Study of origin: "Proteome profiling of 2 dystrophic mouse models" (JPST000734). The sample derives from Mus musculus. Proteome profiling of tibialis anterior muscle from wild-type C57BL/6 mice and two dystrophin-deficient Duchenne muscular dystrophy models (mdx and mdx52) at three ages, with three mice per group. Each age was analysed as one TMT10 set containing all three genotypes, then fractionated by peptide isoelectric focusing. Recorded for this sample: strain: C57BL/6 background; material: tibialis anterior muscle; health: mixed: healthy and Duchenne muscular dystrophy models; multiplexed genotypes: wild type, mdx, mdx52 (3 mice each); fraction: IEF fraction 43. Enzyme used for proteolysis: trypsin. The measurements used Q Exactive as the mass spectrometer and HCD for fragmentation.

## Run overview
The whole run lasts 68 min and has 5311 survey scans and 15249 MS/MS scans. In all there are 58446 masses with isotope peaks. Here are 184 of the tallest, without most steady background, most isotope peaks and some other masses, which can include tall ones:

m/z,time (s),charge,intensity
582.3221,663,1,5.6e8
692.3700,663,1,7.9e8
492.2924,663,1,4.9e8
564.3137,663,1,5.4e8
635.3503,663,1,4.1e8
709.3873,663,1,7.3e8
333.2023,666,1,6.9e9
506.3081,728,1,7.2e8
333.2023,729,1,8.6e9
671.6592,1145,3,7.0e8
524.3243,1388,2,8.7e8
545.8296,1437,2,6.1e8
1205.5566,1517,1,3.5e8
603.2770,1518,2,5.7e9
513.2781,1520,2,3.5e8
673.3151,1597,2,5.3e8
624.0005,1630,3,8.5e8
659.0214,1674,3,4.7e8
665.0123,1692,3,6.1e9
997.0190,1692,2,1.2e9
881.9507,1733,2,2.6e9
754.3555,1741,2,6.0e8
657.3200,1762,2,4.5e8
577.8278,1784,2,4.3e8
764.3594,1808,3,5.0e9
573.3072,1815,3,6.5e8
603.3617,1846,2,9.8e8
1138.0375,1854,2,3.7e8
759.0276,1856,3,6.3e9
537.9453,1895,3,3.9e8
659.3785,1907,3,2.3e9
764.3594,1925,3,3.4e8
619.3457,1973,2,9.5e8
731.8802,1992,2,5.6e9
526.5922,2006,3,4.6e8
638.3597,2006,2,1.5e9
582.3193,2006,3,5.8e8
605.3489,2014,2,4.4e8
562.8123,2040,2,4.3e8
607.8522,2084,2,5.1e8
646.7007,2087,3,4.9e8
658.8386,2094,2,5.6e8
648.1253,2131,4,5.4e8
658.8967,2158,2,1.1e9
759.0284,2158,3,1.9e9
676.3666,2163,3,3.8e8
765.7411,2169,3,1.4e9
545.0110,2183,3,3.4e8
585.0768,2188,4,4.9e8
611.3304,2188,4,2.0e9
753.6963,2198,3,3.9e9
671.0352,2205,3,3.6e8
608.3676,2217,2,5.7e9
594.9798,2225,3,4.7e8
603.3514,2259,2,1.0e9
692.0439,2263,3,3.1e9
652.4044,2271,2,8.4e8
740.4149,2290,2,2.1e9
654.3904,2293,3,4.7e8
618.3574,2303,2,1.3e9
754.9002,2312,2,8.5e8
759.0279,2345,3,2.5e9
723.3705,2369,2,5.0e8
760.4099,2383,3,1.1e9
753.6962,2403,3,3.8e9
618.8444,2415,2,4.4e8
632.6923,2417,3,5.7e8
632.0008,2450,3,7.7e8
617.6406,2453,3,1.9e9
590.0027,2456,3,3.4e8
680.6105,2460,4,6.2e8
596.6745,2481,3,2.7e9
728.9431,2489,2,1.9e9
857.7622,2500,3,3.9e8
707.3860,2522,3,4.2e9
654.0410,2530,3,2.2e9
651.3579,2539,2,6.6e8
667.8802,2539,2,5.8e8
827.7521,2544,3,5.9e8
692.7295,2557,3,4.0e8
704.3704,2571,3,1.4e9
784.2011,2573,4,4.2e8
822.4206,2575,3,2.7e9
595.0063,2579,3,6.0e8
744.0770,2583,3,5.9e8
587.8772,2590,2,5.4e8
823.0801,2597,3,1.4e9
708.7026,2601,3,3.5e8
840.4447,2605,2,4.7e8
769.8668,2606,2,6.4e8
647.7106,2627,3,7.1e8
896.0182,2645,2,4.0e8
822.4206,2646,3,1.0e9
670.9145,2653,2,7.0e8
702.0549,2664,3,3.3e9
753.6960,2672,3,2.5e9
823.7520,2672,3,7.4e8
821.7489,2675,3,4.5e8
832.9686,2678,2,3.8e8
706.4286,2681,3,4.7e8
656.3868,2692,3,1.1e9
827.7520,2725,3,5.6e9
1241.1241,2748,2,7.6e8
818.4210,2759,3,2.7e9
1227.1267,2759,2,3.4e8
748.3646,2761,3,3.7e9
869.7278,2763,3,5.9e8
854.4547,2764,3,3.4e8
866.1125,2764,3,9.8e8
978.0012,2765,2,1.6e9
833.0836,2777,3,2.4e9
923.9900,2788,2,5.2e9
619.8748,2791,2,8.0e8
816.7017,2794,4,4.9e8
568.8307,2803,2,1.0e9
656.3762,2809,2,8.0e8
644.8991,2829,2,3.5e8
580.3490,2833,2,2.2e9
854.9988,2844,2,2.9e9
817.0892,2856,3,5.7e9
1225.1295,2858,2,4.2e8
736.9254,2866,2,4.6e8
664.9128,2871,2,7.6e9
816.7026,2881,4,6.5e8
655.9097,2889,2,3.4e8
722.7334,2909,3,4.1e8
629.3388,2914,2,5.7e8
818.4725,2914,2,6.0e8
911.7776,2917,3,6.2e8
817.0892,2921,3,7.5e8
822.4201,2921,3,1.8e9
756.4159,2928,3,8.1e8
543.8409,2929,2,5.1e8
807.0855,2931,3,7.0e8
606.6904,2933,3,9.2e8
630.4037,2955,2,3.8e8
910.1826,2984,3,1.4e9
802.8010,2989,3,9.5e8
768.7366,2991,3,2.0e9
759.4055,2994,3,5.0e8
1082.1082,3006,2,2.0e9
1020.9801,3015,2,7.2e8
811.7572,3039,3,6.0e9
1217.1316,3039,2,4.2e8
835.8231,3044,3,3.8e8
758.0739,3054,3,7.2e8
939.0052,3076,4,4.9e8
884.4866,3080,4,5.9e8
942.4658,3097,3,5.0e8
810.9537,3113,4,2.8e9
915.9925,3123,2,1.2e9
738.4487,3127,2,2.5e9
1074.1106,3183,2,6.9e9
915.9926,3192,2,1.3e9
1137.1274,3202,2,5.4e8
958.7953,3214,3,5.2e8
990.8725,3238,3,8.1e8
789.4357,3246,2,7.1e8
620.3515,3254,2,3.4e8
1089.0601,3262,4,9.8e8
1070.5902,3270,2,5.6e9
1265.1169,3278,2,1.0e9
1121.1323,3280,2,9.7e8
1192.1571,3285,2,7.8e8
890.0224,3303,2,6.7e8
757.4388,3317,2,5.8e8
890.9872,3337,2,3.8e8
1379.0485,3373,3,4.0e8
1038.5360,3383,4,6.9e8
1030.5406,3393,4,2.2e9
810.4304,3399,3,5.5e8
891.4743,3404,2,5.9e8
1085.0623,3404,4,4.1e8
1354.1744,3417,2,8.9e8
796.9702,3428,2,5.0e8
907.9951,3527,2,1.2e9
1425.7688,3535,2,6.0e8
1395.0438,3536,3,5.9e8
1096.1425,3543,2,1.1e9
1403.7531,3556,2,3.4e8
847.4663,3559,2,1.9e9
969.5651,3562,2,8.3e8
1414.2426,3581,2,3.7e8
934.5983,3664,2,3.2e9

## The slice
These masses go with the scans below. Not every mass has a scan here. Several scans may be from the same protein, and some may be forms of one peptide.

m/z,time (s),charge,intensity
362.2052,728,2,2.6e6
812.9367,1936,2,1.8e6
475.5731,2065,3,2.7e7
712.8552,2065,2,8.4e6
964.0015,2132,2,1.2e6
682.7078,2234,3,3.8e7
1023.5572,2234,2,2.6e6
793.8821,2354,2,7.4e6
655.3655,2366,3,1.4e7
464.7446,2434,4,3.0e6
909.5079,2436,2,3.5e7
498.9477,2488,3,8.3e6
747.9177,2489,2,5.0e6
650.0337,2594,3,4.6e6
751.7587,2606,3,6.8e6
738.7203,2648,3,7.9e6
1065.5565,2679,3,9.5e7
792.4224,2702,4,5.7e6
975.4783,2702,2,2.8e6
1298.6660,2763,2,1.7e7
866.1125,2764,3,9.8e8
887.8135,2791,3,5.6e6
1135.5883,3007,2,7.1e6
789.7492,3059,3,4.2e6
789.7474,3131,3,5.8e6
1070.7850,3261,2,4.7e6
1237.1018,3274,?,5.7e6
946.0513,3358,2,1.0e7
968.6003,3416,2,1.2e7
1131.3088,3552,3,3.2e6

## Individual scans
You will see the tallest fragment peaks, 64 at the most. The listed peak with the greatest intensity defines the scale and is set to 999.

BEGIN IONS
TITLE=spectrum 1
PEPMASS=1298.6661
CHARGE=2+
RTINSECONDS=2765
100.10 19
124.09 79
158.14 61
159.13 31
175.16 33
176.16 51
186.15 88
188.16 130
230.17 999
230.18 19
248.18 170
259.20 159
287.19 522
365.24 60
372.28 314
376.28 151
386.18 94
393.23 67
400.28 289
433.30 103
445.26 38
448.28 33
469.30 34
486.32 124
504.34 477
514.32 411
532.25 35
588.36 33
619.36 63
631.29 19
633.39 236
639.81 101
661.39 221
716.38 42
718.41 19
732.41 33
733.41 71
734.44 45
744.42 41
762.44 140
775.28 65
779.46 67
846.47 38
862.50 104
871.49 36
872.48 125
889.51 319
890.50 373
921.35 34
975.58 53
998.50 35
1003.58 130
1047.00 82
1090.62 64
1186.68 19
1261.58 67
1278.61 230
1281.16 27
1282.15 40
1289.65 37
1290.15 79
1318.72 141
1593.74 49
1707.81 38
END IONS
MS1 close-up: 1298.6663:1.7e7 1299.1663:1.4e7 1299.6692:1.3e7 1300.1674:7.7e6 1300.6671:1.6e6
Candidates, best first: {"[TMT6plex]-GINFTQLSIDNC[Carbamidomethyl]DRNDAGK[TMT6plex]": 0.99}
Assigned peaks: 230.17 intact tag, 259.20 a1, 287.19 b1, 372.28 a2, 376.28 y1, 386.18 int. DRN, 400.28 b2, 433.30 y2, 486.32 a3, 504.34 y3, 514.32 b3, 619.36 y4, 631.29 y9-NH3++, 633.39 a4, 639.81 y9++, 661.39 b4, 716.38 y5-NH3, 733.41 y5, 734.44 a5, 744.42 b5-H2O, 762.44 b5, 862.50 a6, 871.49 y6-H2O, 872.48 b6-H2O, 889.51 y6, 890.50 b6, 975.58 a7, 1003.58 b7, 1047.00 b16++, 1090.62 b8, 1186.68 b9-NH3, 1261.58 y9-NH3, 1278.61 y9, 1289.65 parent-H2O++, 1290.15 parent-NH3++, 1318.72 b10, 1593.74 y12, 1707.81 b13

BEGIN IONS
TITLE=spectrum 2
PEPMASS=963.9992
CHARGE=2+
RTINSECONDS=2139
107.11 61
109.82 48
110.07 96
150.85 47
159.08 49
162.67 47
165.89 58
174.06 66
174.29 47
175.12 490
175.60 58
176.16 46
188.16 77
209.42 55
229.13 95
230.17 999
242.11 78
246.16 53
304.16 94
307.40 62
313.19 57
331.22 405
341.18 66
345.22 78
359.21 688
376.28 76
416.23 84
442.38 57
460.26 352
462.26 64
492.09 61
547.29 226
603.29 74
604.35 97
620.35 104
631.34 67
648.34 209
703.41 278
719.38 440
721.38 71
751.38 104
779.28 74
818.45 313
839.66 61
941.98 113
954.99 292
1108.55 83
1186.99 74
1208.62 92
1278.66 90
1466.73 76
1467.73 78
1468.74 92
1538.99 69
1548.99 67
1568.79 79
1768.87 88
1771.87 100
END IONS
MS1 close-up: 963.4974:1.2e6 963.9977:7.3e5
Candidates, best first: {"[TMT6plex]-ETSTAVW[Trp->Kynurenin]SEVSATVAR": 0.85}
Assigned peaks: 159.08 int. SA, 175.12 y1, 229.13 y2-NH3, 230.17 intact tag, 246.16 y2, 331.22 a1, 345.22 y3, 359.21 b1, 460.26 b2, 547.29 b3, 604.35 y6, 620.35 a4, 631.34 y12-H2O++, 648.34 b4, 703.41 y7, 719.38 b5, 818.45 b6, 954.99 parent-H2O++, 1208.62 y11, 1568.79 y15

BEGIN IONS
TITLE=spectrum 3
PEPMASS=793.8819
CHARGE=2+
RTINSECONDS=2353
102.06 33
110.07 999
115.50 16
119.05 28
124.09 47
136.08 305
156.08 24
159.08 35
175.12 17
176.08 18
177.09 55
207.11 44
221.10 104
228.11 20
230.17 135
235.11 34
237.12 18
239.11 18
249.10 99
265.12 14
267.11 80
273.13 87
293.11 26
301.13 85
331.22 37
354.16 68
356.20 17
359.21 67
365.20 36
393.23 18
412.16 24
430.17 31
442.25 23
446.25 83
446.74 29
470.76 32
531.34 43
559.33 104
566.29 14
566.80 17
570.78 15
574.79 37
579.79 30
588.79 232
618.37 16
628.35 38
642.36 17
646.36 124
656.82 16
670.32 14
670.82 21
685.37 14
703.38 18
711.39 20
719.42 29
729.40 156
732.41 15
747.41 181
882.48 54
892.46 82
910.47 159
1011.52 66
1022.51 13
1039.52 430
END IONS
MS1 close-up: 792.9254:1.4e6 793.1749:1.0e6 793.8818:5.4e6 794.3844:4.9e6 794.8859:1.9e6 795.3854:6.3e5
Candidates, best first: {"[TMT6plex]-ESLSTYEHYASA": 0.99}
Assigned peaks: 102.06 imm(E), 110.07 imm(H), 136.08 imm(Y), 159.08 y2-H2O, 177.09 y2, 207.11 int. YA-CO, 230.17 intact tag, 235.11 int. YA, 237.12 int. TY-CO, 239.11 int. EH-CO, 249.10 int. EH-H2O, 265.12 int. TY, 267.11 int. EH, 273.13 int. HY-CO, 293.11 int. YE, 301.13 int. HY, 331.22 a1, 359.21 b1, 412.16 int. YEH-H2O, 430.17 int. YEH, 446.25 b2, 531.34 a3, 559.33 b3, 579.79 b8-H2O++, 588.79 b8++, 618.37 a4, 628.35 b4-H2O, 646.36 b4, 670.32 b9++, 670.82 b9++ isotope, 719.42 a5, 729.40 b5-H2O, 747.41 b5, 882.48 a6, 892.46 b6-H2O, 910.47 b6, 1011.52 a7, 1039.52 b7

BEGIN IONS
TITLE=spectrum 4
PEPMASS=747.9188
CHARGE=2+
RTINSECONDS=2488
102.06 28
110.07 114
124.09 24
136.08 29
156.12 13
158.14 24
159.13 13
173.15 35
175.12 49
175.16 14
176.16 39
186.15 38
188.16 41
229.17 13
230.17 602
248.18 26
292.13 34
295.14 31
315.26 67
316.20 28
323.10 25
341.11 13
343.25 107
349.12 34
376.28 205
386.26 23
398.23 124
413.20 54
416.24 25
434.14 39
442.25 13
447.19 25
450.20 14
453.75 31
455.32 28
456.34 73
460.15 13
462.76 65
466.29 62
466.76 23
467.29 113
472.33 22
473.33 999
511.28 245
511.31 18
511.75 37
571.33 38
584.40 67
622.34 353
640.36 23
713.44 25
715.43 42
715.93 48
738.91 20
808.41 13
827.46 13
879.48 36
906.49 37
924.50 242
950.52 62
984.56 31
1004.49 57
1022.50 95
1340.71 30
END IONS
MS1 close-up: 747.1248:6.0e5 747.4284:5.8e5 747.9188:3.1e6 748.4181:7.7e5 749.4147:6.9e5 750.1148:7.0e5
Candidates, best first: {"[TMT6plex]-ILQEGVDPK[TMT6plex] with a calcium ion in place of two protons (+37.947 Da) (unlocalised)": 0.90}
Assigned peaks: 102.06 imm(E), 230.17 intact tag, 315.26 a1, 343.25 b1, 376.28 y1, 455.32 y2-H2O, 456.34 b2, 473.33 y2, 584.40 b3, 713.44 b4, 738.91 parent-H2O++, 1004.49 b7-H2O, 1022.50 b7

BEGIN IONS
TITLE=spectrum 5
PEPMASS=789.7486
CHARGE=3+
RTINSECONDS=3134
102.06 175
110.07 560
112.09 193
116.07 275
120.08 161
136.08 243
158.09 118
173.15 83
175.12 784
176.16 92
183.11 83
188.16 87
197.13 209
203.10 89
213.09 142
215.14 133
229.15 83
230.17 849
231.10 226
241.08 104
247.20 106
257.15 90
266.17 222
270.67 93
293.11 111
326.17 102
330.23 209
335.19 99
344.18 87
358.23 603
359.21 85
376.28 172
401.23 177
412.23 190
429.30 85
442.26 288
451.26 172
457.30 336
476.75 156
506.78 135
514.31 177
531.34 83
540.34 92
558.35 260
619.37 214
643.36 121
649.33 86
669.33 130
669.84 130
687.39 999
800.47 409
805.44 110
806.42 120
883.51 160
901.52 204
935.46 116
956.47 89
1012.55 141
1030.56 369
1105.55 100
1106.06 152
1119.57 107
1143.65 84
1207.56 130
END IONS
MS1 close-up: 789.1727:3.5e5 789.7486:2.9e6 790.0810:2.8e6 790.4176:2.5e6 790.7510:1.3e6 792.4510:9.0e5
Candidates, best first: {"[TMT6plex]-QVTEITEIE[Methyl]EEYEISRR": 0.45, "[TMT6plex]-QVTEITEIEE[Methyl]EYEISRR": 0.45}
The fragments leave the site open.
Assigned peaks for the first candidate: 102.06 imm(E), 112.09 imm(R-NH3), 136.08 imm(Y), 158.09 y1-NH3, 175.12 y1, 197.13 int. IT-H2O, 203.10 int. TE-CO, 213.09 int. TE-H2O, 215.14 int. IT, 229.15 int. IE[Methyl]-CO, 230.17 intact tag, 231.10 int. TE, 257.15 int. IE[Methyl], 266.17 y4++, 293.11 int. EY, 326.17 int. TEI-H2O, 330.23 a1, 344.18 int. TEI, 358.23 b1, 401.23 y3-NH3, 412.23 y6++, 429.30 a2, 457.30 b2, 476.75 y7++, 514.31 y4-NH3, 531.34 y4, 540.34 b3-H2O, 558.35 b3, 643.36 y5-NH3, 687.39 b4, 800.47 b5, 806.42 y6-NH3, 883.51 b6-H2O, 901.52 b6, 935.46 y7-NH3, 1012.55 b7-H2O, 1030.56 b7, 1143.65 b8, 1207.56 y9-NH3

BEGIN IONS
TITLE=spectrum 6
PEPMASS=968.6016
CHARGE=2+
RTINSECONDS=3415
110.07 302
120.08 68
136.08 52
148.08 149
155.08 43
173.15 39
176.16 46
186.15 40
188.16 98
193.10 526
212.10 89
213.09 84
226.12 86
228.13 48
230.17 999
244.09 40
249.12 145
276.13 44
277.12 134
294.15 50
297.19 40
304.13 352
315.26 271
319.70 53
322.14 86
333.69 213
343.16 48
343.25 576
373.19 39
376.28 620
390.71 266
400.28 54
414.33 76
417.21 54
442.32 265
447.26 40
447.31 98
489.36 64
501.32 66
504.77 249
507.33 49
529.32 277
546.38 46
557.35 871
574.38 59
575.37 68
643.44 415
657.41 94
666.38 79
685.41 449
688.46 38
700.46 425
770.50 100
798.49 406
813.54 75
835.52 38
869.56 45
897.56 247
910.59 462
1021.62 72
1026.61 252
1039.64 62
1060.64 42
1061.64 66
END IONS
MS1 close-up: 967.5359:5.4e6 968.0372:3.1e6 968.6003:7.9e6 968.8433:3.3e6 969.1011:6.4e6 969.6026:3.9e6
Candidates, best first: {"[TMT6plex]-LVDQLVEPLGPGIK[TMT6plex]": 0.99}
Assigned peaks: 155.08 int. GP, 212.10 int. GPG, 230.17 intact tag, 244.09 int. DQ, 315.26 a1, 343.16 int. VDQ, 343.25 b1, 376.28 y1, 414.33 a2, 442.32 b2, 489.36 y2, 546.38 y3, 557.35 b3, 643.44 y4, 657.41 a4, 685.41 b4, 700.46 y5, 770.50 a5, 798.49 b5, 813.54 y6, 869.56 a6, 897.56 b6, 910.59 y7, 1021.62 y8-H2O, 1026.61 b7, 1039.64 y8

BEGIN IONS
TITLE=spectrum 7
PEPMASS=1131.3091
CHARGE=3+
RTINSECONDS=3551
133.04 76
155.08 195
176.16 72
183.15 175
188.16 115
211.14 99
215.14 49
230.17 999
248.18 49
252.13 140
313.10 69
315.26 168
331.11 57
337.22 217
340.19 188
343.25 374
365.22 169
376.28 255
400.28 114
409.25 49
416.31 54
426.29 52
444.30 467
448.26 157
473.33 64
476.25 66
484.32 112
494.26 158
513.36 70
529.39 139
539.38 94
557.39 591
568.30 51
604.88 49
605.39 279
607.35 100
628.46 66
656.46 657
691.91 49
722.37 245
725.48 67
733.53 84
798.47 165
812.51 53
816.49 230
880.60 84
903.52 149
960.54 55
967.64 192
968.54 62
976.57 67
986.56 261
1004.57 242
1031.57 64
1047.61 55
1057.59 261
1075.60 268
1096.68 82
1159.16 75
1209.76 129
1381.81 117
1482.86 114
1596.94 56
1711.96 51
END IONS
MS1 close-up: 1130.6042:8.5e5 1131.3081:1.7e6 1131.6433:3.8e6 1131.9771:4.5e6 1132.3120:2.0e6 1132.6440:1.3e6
Candidates, best first: {"[TMT6plex]-LTLVC[Carbamidomethyl]STAPGPLELDLTGDLESFK[TMT6plex]K[TMT6plex]": 0.99}
Assigned peaks: 133.04 imm(C(cam)), 155.08 int. PG, 183.15 int. PL-CO, 211.14 int. PL, 215.14 int. TL, 230.17 intact tag, 252.13 int. PGP, 315.26 a1, 340.19 int. PLE, 343.25 b1, 365.22 int. PGPL, 376.28 y1, 416.31 a2, 426.29 b2-H2O, 444.30 b2, 484.32 y4++, 494.26 int. PGPLE, 529.39 a3, 539.38 b3-H2O, 557.39 b3, 568.30 int. PLELD, 605.39 y6++, 607.35 int. PGPLEL, 628.46 a4, 656.46 b4, 733.53 y2, 798.47 y10++, 816.49 b5, 880.60 y3, 903.52 b6, 967.64 y4, 968.54 y13-NH3++, 976.57 a7, 986.56 b7-H2O, 1004.57 b7, 1047.61 a8, 1057.59 b8-H2O, 1075.60 b8, 1096.68 y5, 1159.16 y17++, 1209.76 y6, 1381.81 y8, 1482.86 y9

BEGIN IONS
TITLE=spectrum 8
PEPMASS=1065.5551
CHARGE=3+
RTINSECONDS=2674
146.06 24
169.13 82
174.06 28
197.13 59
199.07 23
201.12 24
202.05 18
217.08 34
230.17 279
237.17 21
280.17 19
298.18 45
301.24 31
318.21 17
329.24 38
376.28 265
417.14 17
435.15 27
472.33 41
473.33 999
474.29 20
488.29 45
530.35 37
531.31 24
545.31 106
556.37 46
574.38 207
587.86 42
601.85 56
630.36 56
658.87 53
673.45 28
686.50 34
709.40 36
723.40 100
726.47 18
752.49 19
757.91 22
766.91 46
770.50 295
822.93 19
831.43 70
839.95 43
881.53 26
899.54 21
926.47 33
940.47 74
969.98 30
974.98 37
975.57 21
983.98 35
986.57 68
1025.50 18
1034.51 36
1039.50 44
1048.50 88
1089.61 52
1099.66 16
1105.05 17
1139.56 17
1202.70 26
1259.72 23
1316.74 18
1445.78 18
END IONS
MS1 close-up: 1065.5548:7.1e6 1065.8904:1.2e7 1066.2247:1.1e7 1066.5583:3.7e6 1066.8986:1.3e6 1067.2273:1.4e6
Candidates, best first: {"[TMT6plex]-VK[TMT6plex]C[Carbamidomethyl]ENLGGESEW[Dioxidation]SEISEPVTPK[TMT6plex]": 0.90}
Assigned peaks: 169.13 int. PV-CO, 197.13 int. PV, 199.07 int. ES-H2O, 201.12 int. IS, 217.08 int. ES, 230.17 intact tag, 237.17 y2++, 280.17 int. PVT-H2O, 298.18 int. PVT, 301.24 a1, 329.24 b1, 376.28 y1, 417.14 int. SEW[Dioxidation]-H2O, 435.15 int. SEW[Dioxidation], 473.33 y2, 488.29 b4++, 545.31 b5++, 556.37 y3-H2O, 574.38 y3, 601.85 b6++, 630.36 b7++, 658.87 b8++, 673.45 y4, 686.50 b2, 723.40 b9++, 752.49 y5-H2O, 757.91 b10-H2O++, 766.91 b10++, 770.50 y5, 831.43 b11++, 881.53 y6-H2O, 899.54 y6, 940.47 b12++, 974.98 b13-H2O++, 975.57 b4, 983.98 b13++, 986.57 y7, 1039.50 b14-H2O++, 1048.50 b14++, 1089.61 b5, 1099.66 y8, 1105.05 b15++, 1139.56 b16-H2O++, 1202.70 b6, 1259.72 b7, 1316.74 b8, 1445.78 b9

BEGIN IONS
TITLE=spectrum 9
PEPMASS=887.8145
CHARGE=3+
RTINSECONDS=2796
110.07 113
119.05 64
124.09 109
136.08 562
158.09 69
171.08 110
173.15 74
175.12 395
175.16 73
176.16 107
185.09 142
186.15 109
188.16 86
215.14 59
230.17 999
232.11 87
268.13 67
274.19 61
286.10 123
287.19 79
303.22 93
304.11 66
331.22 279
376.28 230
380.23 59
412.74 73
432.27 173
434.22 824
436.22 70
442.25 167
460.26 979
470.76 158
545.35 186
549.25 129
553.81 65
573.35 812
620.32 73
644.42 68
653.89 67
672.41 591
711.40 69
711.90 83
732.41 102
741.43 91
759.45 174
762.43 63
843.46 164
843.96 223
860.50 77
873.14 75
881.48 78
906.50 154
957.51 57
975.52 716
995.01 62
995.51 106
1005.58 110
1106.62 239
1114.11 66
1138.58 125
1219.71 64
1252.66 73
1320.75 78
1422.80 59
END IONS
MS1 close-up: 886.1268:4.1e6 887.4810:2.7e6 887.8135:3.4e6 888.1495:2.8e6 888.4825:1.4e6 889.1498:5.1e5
Candidates, best first: {"[TMT6plex]-TEIVSTDYTTTLTVK[TMT6plex]DC[Carbamidomethyl]VR selected as M+1": 0.99}
Assigned peaks: 136.08 imm(Y), 158.09 y1-NH3, 175.12 y1, 215.14 int. TL, 230.17 intact tag, 274.19 y2, 286.10 int. STD-H2O, 303.22 a1, 304.11 int. STD, 331.22 b1, 432.27 a2, 434.22 y3, 442.25 b2-H2O, 460.26 b2, 545.35 a3, 549.25 y4, 553.81 y7++, 573.35 b3, 644.42 a4, 672.41 b4, 711.40 y10++, 711.90 y10++ isotope, 741.43 b5-H2O, 759.45 b5, 843.46 y12++, 843.96 y12++ isotope, 860.50 b6, 881.48 parent-H2O+++, 906.50 y5, 957.51 b7-H2O, 975.52 b7, 995.01 y15++, 995.51 y15++ isotope, 1005.58 y6, 1106.62 y7, 1114.11 b16++, 1138.58 b8, 1219.71 y8, 1320.75 y9

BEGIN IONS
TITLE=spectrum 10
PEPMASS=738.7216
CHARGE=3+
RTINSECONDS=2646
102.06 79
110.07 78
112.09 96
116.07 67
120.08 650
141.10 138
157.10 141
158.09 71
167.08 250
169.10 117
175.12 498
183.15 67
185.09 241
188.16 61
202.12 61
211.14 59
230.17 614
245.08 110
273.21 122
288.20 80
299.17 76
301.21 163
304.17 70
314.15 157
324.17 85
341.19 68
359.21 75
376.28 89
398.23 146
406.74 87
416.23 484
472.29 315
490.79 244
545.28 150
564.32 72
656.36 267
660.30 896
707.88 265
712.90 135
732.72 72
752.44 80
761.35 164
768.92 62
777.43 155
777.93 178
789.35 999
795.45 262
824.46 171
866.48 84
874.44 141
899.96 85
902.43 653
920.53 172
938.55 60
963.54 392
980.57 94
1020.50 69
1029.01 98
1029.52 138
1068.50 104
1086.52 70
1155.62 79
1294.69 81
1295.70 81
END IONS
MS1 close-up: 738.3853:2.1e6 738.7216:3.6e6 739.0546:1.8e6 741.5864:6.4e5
Candidates, best first: unidentified

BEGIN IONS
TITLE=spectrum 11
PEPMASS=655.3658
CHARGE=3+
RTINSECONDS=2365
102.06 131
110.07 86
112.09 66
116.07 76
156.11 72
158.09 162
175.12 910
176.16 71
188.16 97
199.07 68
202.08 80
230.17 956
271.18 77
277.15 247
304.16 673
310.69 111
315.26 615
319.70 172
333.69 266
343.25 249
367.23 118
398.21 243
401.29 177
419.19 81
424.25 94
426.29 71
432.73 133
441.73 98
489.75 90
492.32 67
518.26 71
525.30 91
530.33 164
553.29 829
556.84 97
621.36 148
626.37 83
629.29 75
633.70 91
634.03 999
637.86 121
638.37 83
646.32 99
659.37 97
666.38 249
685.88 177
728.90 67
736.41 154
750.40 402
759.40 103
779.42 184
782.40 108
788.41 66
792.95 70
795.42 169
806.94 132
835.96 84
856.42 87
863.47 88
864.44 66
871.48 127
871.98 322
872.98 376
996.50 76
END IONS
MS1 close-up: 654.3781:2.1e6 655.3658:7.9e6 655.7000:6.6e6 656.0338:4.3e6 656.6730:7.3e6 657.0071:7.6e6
Candidates, best first: {"[TMT6plex]-IM[Oxidation]AEK[TMT6plex]EEEELLR": 0.99}
Assigned peaks: 102.06 imm(E), 112.09 imm(R-NH3), 158.09 y1-NH3, 175.12 y1, 230.17 intact tag, 271.18 y2-NH3, 315.26 a1, 343.25 b1, 401.29 y3, 426.29 b2-CH4SO, 530.33 y4, 626.37 b4-CH4SO, 634.03 parent-CH4SO+++, 637.86 y8++, 659.37 y5, 728.90 y10-H2O++, 782.40 b9++, 788.41 y6

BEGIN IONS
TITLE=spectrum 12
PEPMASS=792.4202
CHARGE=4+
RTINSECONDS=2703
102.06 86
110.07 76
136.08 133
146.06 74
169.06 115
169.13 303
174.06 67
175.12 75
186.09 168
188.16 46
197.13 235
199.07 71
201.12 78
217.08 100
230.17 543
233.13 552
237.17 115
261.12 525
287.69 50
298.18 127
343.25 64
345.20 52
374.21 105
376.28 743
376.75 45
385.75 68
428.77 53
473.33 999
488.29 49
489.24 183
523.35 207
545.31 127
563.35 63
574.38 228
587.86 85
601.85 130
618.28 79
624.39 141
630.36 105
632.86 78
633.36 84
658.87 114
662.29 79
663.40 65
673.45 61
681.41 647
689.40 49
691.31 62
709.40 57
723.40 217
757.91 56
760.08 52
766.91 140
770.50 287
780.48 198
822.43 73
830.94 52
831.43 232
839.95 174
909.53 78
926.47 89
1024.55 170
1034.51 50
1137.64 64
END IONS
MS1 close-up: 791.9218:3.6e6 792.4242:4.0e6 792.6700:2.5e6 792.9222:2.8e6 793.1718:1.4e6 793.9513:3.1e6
Relative to scan 8, the neutral mass is about 27.99 Da lighter. Recurring here: that scan's b10++, b11++, y1, y2, y2++, y3, y4 and y5. Shifted by that mass, divided by the ion's charge: that scan's b12++ to 926.47, b14++ to 1034.51.
Candidates, best first: {"[TMT6plex]-VK[TMT6plex]C[Carbamidomethyl]ENLGGESEW[Trp->Kynurenin]SEISEPVTPK[TMT6plex]": 0.90}
Assigned peaks: 102.06 imm(E), 230.17 intact tag, 237.17 y2++, 287.69 y3++, 298.18 int. PVT, 376.28 y1, 376.75 y5-H2O++, 385.75 y5++, 473.33 y2, 488.29 b4++, 545.31 b5++, 574.38 y3, 601.85 b6++, 630.36 b7++, 658.87 b8++, 673.45 y4, 723.40 b9++, 757.91 b10-H2O++, 766.91 b10++, 770.50 y5, 822.43 b11-H2O++, 831.43 b11++, 926.47 b12++, 1034.51 b14++

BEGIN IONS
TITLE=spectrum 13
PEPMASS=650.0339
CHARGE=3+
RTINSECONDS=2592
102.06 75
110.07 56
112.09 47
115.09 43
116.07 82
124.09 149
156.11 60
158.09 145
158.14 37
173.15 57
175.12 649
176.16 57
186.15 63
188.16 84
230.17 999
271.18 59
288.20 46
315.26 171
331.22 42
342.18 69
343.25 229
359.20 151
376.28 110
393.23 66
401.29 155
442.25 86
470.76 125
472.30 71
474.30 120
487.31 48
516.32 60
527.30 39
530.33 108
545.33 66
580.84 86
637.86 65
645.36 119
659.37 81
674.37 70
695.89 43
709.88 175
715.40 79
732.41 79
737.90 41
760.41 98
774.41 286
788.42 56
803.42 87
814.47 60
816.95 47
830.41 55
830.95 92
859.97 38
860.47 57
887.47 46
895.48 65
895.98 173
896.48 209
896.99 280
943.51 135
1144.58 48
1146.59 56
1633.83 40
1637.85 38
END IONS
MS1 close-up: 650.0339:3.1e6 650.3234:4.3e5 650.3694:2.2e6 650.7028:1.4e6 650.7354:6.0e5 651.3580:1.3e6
Compared with scan 11, the neutral mass is about 16.00 Da lighter. The peaks in common include that scan's b1, y1, y3, y4, y5, y6 and y8++. Moved by the same mass, divided by the ion's charge: scan 11's b9++ to 774.41.
Candidates, best first: {"[TMT6plex]-IMAEK[TMT6plex]EEEELLR": 0.99}
Assigned peaks: 102.06 imm(E), 112.09 imm(R-NH3), 158.09 y1-NH3, 175.12 y1, 230.17 intact tag, 271.18 y2-NH3, 288.20 y2, 315.26 a1, 343.25 b1, 401.29 y3, 474.30 b2, 487.31 int. EK[TMT6plex], 516.32 b5++, 530.33 y4, 545.33 b3, 580.84 b6++, 637.86 y8++, 645.36 b7++, 659.37 y5, 674.37 b4, 709.88 b8++, 737.90 y10++, 774.41 b9++, 788.42 y6, 803.42 y11++, 830.95 b10++

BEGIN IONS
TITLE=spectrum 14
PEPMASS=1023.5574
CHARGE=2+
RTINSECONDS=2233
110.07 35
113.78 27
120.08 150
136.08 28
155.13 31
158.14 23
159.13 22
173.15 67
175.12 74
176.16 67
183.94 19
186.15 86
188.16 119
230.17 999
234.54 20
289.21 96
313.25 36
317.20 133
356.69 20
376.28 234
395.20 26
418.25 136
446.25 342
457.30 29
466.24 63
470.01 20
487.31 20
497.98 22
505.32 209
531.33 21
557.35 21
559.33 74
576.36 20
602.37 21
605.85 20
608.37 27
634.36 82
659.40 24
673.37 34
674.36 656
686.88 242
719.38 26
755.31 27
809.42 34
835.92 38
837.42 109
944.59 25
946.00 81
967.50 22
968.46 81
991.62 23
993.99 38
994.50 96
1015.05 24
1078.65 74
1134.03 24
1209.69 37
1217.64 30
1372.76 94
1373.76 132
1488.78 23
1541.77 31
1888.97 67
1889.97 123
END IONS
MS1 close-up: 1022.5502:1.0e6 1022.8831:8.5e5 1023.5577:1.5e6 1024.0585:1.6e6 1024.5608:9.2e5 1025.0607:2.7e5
Candidates, best first: {"[TMT6plex]-SELDYMSK[TMT6plex]EEK[TMT6plex]": 0.99}
Assigned peaks: 136.08 imm(Y), 230.17 intact tag, 289.21 a1, 317.20 b1, 376.28 y1, 418.25 a2, 446.25 b2, 487.31 y2-H2O, 505.32 y2, 531.33 a3, 559.33 b3, 634.36 y3, 674.36 b4, 686.88 y7++, 835.92 b10++, 837.42 b5, 968.46 b6, 991.62 y4, 1015.05 parent-NH3++, 1078.65 y5, 1209.69 y6, 1372.76 y7, 1373.76 y7 isotope

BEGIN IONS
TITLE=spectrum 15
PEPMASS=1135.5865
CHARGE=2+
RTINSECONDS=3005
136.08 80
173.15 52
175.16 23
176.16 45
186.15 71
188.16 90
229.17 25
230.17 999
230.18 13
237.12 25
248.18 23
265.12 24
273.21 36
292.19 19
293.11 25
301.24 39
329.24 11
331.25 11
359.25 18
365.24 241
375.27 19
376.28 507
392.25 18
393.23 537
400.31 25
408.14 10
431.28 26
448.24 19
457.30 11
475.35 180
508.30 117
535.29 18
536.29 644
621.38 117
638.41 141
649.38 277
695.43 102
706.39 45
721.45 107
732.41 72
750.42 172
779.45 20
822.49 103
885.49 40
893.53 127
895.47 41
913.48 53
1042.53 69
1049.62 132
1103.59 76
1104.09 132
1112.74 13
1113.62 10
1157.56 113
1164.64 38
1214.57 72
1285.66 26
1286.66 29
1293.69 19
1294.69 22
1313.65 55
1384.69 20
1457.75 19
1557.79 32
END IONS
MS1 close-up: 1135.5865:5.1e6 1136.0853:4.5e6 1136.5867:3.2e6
Candidates, best first: {"[TMT6plex]-YE[Methyl]ITYEDGVATM[Oxidation]YVK[TMT6plex]": 0.90}
Assigned peaks: 136.08 imm(Y), 230.17 intact tag, 237.12 int. TY-CO, 265.12 int. TY, 293.11 int. YE, 359.25 y1-NH3, 365.24 a1, 376.28 y1, 393.23 b1, 408.14 int. YED, 475.35 y2, 508.30 a2, 536.29 b2, 621.38 a3, 638.41 y3, 649.38 b3, 721.45 y4-CH4SO, 732.41 b4-H2O, 750.42 b4, 822.49 y5-CH4SO, 885.49 a5, 893.53 y6-CH4SO, 895.47 b5-H2O, 913.48 b5, 1042.53 b6, 1049.62 y8-CH4SO, 1103.59 parent-CH4SO++, 1104.09 parent-CH4SO++ isotope, 1113.62 y8, 1157.56 b7, 1164.64 y9-CH4SO, 1214.57 b8, 1285.66 a9, 1286.66 a9 isotope, 1293.69 y10-CH4SO, 1294.69 y10-CH4SO isotope, 1313.65 b9, 1384.69 b10, 1557.79 y12-CH4SO

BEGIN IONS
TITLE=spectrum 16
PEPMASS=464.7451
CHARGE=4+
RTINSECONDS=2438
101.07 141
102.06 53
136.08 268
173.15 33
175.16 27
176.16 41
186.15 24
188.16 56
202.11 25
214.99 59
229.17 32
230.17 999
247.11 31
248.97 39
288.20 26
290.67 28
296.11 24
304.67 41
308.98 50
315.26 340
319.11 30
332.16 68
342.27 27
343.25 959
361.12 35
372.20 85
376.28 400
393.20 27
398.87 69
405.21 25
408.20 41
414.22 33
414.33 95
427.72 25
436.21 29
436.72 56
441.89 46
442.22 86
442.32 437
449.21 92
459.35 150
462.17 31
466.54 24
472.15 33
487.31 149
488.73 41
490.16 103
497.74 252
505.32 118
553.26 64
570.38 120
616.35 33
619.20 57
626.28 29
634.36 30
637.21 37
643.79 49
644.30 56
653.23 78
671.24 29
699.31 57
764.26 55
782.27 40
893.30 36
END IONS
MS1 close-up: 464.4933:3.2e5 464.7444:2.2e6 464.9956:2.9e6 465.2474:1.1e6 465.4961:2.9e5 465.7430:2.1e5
Candidates, best first: {"[TMT6plex]-LVQYEPPQEEK[TMT6plex] plus a calcium ion in place of two protons (+37.947 Da), site not determined": 0.90}
Assigned peaks: 101.07 imm(Q), 102.06 imm(E), 136.08 imm(Y), 230.17 intact tag, 315.26 a1, 343.25 b1, 376.28 y1, 414.33 a2, 442.32 b2, 449.21 y5++, 487.31 y2-H2O, 488.73 y6-H2O++, 490.16 int. PPQE[Cation:Ca], 497.74 y6++, 505.32 y2, 553.26 y7-H2O++, 570.38 b3, 619.20 int. PPQE[Cation:Ca]E, 643.79 y8++, 644.30 y8++ isotope, 699.31 y9-NH3++

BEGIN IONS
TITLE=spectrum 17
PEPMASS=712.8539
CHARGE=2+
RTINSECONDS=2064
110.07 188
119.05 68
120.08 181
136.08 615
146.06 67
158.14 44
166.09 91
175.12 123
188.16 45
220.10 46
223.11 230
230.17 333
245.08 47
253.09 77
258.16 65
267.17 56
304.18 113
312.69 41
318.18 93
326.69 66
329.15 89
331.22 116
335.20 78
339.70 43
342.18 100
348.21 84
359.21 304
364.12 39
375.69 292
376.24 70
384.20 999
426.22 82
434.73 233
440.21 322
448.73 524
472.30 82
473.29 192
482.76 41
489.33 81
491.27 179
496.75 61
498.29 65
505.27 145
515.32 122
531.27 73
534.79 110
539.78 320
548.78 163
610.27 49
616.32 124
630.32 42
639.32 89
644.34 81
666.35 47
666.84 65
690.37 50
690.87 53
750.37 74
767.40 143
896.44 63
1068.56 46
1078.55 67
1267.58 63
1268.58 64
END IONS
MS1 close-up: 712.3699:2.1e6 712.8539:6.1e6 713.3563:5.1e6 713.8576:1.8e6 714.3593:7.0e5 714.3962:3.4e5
Candidates, best first: {"[TMT6plex]-ERHDELSYF": 0.99}
Assigned peaks: 110.07 imm(H), 120.08 imm(F), 136.08 imm(Y), 166.09 y1, 230.17 intact tag, 245.08 int. DE, 253.09 int. HD, 329.15 y2, 331.22 a1, 359.21 b1, 375.69 b4-NH3++, 384.20 b4++, 440.21 b5-NH3++, 448.73 b5++, 496.75 b6-NH3++, 498.29 b2-NH3, 505.27 b6++, 515.32 b2, 539.78 b7-H2O++, 548.78 b7++, 630.32 b8++, 750.37 b4-NH3, 767.40 b4, 896.44 b5, 1078.55 b7-H2O

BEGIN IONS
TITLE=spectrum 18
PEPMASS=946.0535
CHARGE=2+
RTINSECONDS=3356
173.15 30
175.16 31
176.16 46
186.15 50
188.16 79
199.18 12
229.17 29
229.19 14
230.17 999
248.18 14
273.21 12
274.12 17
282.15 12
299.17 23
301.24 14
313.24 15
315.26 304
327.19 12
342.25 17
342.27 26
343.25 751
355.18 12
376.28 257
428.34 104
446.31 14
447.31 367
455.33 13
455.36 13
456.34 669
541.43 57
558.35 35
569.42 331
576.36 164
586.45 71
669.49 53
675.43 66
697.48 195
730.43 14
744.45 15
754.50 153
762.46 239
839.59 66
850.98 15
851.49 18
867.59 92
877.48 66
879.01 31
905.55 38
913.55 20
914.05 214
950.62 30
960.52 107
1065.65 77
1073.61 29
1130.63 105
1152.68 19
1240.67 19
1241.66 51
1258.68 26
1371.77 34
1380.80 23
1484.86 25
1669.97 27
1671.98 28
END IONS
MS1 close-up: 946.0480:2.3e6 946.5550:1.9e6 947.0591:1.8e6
Candidates, best first: {"[TMT6plex]-LLLQGLM[Oxidation]DSVEAK[TMT6plex]": 0.99}
Assigned peaks: 230.17 intact tag, 299.17 int. LQG, 315.26 a1, 343.25 b1, 376.28 y1, 428.34 a2, 447.31 y2, 456.34 b2, 541.43 a3, 558.35 y3-H2O, 569.42 b3, 576.36 y3, 669.49 a4, 675.43 y4, 697.48 b4, 744.45 y5-H2O, 754.50 b5, 762.46 y5, 839.59 a6, 867.59 b6, 877.48 y6, 914.05 parent-CH4SO++, 950.62 b7-CH4SO, 960.52 y7-CH4SO, 1065.65 b8-CH4SO, 1073.61 y8-CH4SO, 1130.63 y9-CH4SO, 1152.68 b9-CH4SO, 1258.68 y10-CH4SO, 1371.77 y11-CH4SO, 1380.80 b11-CH4SO, 1484.86 y12-CH4SO

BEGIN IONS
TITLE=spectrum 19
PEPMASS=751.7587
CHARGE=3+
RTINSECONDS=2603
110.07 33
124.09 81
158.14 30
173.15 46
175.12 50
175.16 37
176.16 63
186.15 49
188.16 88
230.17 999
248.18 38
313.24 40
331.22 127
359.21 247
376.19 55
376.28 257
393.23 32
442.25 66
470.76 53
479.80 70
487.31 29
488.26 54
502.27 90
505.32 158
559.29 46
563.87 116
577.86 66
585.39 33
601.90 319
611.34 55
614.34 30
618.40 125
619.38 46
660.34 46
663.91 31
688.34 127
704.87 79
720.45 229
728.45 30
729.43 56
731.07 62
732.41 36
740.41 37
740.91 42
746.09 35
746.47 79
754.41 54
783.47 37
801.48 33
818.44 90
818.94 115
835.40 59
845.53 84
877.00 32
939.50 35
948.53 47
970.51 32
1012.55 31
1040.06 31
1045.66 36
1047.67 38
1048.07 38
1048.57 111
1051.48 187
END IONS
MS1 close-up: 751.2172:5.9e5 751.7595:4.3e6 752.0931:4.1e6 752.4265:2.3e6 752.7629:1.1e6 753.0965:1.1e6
Candidates, best first: {"[TMT6plex]-EE[Methyl]GEFTDK[TMT6plex]VQIEK[TMT6plex]": 0.85}
Assigned peaks: 230.17 intact tag, 331.22 a1, 359.21 b1, 376.28 y1, 487.31 y2-H2O, 502.27 b2, 505.32 y2, 559.29 b3, 585.39 int. K[TMT6plex]VQ, 601.90 y6++, 618.40 y3, 660.34 a4, 688.34 b4, 704.87 b8++, 728.45 y4-H2O, 729.43 y4-NH3, 746.09 parent-NH3+++, 746.47 y4, 754.41 b9++, 783.47 y9++, 818.44 b10++, 818.94 b10++ isotope, 835.40 b5, 845.53 y5, 939.50 b12++, 1051.48 b7

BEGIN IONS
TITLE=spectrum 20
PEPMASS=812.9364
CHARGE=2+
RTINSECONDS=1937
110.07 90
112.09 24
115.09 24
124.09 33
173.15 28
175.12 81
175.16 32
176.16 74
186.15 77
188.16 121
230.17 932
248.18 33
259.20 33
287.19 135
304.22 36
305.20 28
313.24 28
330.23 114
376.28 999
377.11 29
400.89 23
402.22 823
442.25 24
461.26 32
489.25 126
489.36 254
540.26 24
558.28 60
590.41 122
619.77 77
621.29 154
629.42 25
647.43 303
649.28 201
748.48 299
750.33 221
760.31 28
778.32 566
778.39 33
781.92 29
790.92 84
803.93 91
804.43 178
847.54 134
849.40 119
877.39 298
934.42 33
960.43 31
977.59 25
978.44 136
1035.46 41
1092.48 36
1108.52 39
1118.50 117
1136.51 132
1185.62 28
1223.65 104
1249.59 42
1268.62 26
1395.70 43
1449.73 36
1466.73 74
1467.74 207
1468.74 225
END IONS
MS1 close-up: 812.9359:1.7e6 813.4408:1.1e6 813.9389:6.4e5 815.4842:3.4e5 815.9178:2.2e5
Candidates, best first: {"[TMT6plex]-GDSC[Carbamidomethyl]EVTGTIK[TMT6plex]": 0.99}
Assigned peaks: 230.17 intact tag, 259.20 a1, 287.19 b1, 376.28 y1, 377.11 int. SC[Carbamidomethyl]E, 402.22 b2, 461.26 a3, 489.25 b3, 489.36 y2, 590.41 y3, 621.29 a4, 629.42 y4-H2O, 647.43 y4, 649.28 b4, 748.48 y5, 750.33 a5, 760.31 b5-H2O, 778.32 b5, 803.93 parent-H2O++, 847.54 y6, 849.40 a6, 877.39 b6, 960.43 b7-H2O, 978.44 b7, 1035.46 b8, 1108.52 a9, 1118.50 b9-H2O, 1136.51 b9, 1223.65 y9, 1249.59 b10

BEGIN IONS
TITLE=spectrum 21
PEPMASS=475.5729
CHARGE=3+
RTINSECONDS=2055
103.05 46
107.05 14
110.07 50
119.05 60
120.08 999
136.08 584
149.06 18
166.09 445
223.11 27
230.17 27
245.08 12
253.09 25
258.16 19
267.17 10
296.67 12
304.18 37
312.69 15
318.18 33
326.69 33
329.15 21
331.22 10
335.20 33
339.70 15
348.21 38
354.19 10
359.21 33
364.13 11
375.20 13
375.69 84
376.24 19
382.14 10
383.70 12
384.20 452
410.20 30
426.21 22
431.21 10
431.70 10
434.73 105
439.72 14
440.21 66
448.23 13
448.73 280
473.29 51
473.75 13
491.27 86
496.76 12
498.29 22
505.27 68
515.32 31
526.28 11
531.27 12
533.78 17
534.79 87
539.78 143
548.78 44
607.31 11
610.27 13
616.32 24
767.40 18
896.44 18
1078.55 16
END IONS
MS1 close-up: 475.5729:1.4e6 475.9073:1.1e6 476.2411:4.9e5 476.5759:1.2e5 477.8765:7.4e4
The same neutral mass as scan 17, in a different charge state and at about the same time. Recurring here: that scan's b4, b4++, b5, b5++, b6++, b7++, y1 and y2.
Candidates, best first: {"[TMT6plex]-ERHDELSYF": 0.99}
Assigned peaks: 110.07 imm(H), 120.08 imm(F), 136.08 imm(Y), 166.09 y1, 230.17 intact tag, 245.08 int. DE, 253.09 int. HD, 258.16 b2++, 318.18 b3-NH3++, 326.69 b3++, 329.15 y2, 331.22 a1, 359.21 b1, 364.13 int. HDE-H2O, 375.20 b4-H2O++, 375.69 b4-NH3++, 382.14 int. HDE, 384.20 b4++, 439.72 b5-H2O++, 440.21 b5-NH3++, 448.73 b5++, 496.76 b6-NH3++, 498.29 b2-NH3, 505.27 b6++, 515.32 b2, 539.78 b7-H2O++, 548.78 b7++, 767.40 b4, 896.44 b5, 1078.55 b7-H2O

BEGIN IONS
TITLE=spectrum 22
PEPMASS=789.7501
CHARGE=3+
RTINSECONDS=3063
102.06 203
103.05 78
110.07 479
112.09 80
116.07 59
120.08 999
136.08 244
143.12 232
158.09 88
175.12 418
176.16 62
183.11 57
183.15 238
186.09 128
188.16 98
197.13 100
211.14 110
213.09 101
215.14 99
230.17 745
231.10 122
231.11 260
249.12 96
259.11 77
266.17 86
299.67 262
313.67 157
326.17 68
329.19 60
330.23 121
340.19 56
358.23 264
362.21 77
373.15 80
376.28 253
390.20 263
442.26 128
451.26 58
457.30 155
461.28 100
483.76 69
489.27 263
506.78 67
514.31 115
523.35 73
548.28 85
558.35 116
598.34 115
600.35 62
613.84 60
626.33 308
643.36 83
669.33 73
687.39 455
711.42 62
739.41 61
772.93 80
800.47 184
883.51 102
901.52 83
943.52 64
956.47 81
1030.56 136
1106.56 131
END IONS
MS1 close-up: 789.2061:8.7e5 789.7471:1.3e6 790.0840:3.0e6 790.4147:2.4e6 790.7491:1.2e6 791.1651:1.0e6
Candidates, best first: {"[TMT6plex]-QVTEITEIEEE[Methyl]YEISRR": 0.55, "[TMT6plex]-QVTEITEIEE[Methyl]EYEISRR": 0.15, "[TMT6plex]-QVTEITEIEEEYE[Methyl]ISRR": 0.10}
The fragments leave the site open.
Assigned peaks for the first candidate: 102.06 imm(E), 112.09 imm(R-NH3), 136.08 imm(Y), 158.09 y1-NH3, 175.12 y1, 230.17 intact tag, 266.17 y4++, 330.23 a1, 358.23 b1, 457.30 b2, 483.76 y7++, 514.31 y4-NH3, 548.28 y8++, 558.35 b3, 643.36 y5-NH3, 687.39 b4, 800.47 b5, 883.51 b6-H2O, 901.52 b6, 1030.56 b7

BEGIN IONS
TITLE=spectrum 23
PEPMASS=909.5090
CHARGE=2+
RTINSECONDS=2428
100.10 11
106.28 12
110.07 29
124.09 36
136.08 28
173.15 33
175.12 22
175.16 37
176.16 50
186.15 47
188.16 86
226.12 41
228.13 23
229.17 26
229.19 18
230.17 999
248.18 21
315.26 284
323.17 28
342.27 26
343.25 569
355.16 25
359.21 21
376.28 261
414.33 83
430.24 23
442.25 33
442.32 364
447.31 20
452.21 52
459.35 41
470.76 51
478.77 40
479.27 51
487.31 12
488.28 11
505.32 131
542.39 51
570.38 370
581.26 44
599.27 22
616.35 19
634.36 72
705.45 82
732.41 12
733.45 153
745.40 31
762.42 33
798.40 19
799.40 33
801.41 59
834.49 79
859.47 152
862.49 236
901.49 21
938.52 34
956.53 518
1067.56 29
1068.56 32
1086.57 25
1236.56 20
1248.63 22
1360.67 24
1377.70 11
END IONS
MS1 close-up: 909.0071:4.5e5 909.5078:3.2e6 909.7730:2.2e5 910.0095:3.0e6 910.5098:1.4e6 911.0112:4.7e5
Against scan 16, this peptide measures about 37.95 Da lighter. Recurring here: that scan's b1, b2, b3, y1 and y2. Moved by the same mass, divided by the ion's charge: scan 16's y5++ to 430.24, y6++ to 478.77.
Candidates, best first: {"[TMT6plex]-LVQYEPPQEEK[TMT6plex]": 0.99}
Assigned peaks: 136.08 imm(Y), 226.12 int. PQ, 228.13 int. VQ, 230.17 intact tag, 315.26 a1, 323.17 int. PPQ, 343.25 b1, 355.16 int. PQE, 376.28 y1, 414.33 a2, 430.24 y5++, 442.32 b2, 452.21 int. EPPQ, 478.77 y6++, 487.31 y2-H2O, 505.32 y2, 542.39 a3, 570.38 b3, 581.26 int. PPQEE, 616.35 y3-H2O, 634.36 y3, 705.45 a4, 733.45 b4, 745.40 y4-NH3, 762.42 y4, 834.49 a5, 859.47 y5, 862.49 b5, 938.52 y6-H2O, 956.53 y6, 1067.56 y7-H2O, 1068.56 y7-H2O isotope, 1248.63 y8

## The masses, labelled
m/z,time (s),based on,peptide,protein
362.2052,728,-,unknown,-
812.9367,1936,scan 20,[TMT6plex]-GDSC[Carbamidomethyl]EVTGTIK[TMT6plex],Ttn
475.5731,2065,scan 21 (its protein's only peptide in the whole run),[TMT6plex]-ERHDELSYF,Cstb (rests on one peptide)
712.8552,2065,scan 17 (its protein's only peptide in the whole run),[TMT6plex]-ERHDELSYF,Cstb (rests on one peptide)
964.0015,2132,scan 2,[TMT6plex]-ETSTAVW[Trp->Kynurenin]SEVSATVAR,Ttn
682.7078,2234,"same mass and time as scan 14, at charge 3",[TMT6plex]-SELDYMSK[TMT6plex]EEK[TMT6plex],Ttn
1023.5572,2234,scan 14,[TMT6plex]-SELDYMSK[TMT6plex]EEK[TMT6plex],Ttn
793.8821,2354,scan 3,[TMT6plex]-ESLSTYEHYASA,Ttn
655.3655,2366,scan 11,[TMT6plex]-IM[Oxidation]AEK[TMT6plex]EEEELLR,Ttn
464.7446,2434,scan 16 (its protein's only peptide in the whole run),"[TMT6plex]-LVQYEPPQEEK[TMT6plex] and a calcium ion in place of two protons (+37.947 Da), position not fixed by the fragments",Mycbp (rests on one peptide)
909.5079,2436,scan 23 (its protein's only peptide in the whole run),[TMT6plex]-LVQYEPPQEEK[TMT6plex],Mycbp (rests on one peptide)
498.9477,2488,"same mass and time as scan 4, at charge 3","[TMT6plex]-ILQEGVDPK[TMT6plex] plus a calcium ion in place of two protons (+37.947 Da), site not determined",Hadha
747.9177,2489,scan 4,"[TMT6plex]-ILQEGVDPK[TMT6plex] and a calcium ion in place of two protons (+37.947 Da), position not fixed by the fragments",Hadha
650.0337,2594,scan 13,[TMT6plex]-IMAEK[TMT6plex]EEEELLR,Ttn
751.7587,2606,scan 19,[TMT6plex]-EE[Methyl]GEFTDK[TMT6plex]VQIEK[TMT6plex],Ttn
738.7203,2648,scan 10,unknown,-
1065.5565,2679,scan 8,[TMT6plex]-VK[TMT6plex]C[Carbamidomethyl]ENLGGESEW[Dioxidation]SEISEPVTPK[TMT6plex],Ttn
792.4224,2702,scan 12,[TMT6plex]-VK[TMT6plex]C[Carbamidomethyl]ENLGGESEW[Trp->Kynurenin]SEISEPVTPK[TMT6plex],Ttn
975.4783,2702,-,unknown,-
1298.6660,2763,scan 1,[TMT6plex]-GINFTQLSIDNC[Carbamidomethyl]DRNDAGK[TMT6plex],Ttn
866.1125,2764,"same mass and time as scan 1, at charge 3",[TMT6plex]-GINFTQLSIDNC[Carbamidomethyl]DRNDAGK[TMT6plex],Ttn
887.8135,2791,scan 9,[TMT6plex]-TEIVSTDYTTTLTVK[TMT6plex]DC[Carbamidomethyl]VR selected as M+1,Ttn
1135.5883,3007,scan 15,[TMT6plex]-YE[Methyl]ITYEDGVATM[Oxidation]YVK[TMT6plex],Ttn
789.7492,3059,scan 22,[TMT6plex]-QVTEITEIEEE[Methyl]YEISRR (site uncertain),Ttn
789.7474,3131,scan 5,[TMT6plex]-QVTEITEIE[Methyl]EEYEISRR (site uncertain),Ttn
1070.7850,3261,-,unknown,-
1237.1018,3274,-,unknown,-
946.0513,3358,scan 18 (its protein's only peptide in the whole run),[TMT6plex]-LLLQGLM[Oxidation]DSVEAK[TMT6plex],Ecpas (rests on one peptide)
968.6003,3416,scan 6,[TMT6plex]-LVDQLVEPLGPGIK[TMT6plex],Hadha
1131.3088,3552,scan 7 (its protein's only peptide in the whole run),[TMT6plex]-LTLVC[Carbamidomethyl]STAPGPLELDLTGDLESFK[TMT6plex]K[TMT6plex],Arhgdia (rests on one peptide)

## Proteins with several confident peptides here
- Scans 1, 2, 3, 5, 8, 9, 11, 12, 13, 14, 15, 19, 20 and 22: 11 peptides of Titin (Ttn, A2ASS6). These scans cover residues 25850-25881, 27625-27643, 28400-28415, 30126-30136, 32688-32709, 33404-33418, 33985-33996, 34009-34019, 34029-34045 and 34312-34323 of its 35213 residues.
- Scans 4 and 6: 2 peptides of Trifunctional enzyme subunit alpha, mitochondrial (Hadha, Q8BMS1). These scans cover residues 217-230 and 561-569 of its 763 residues.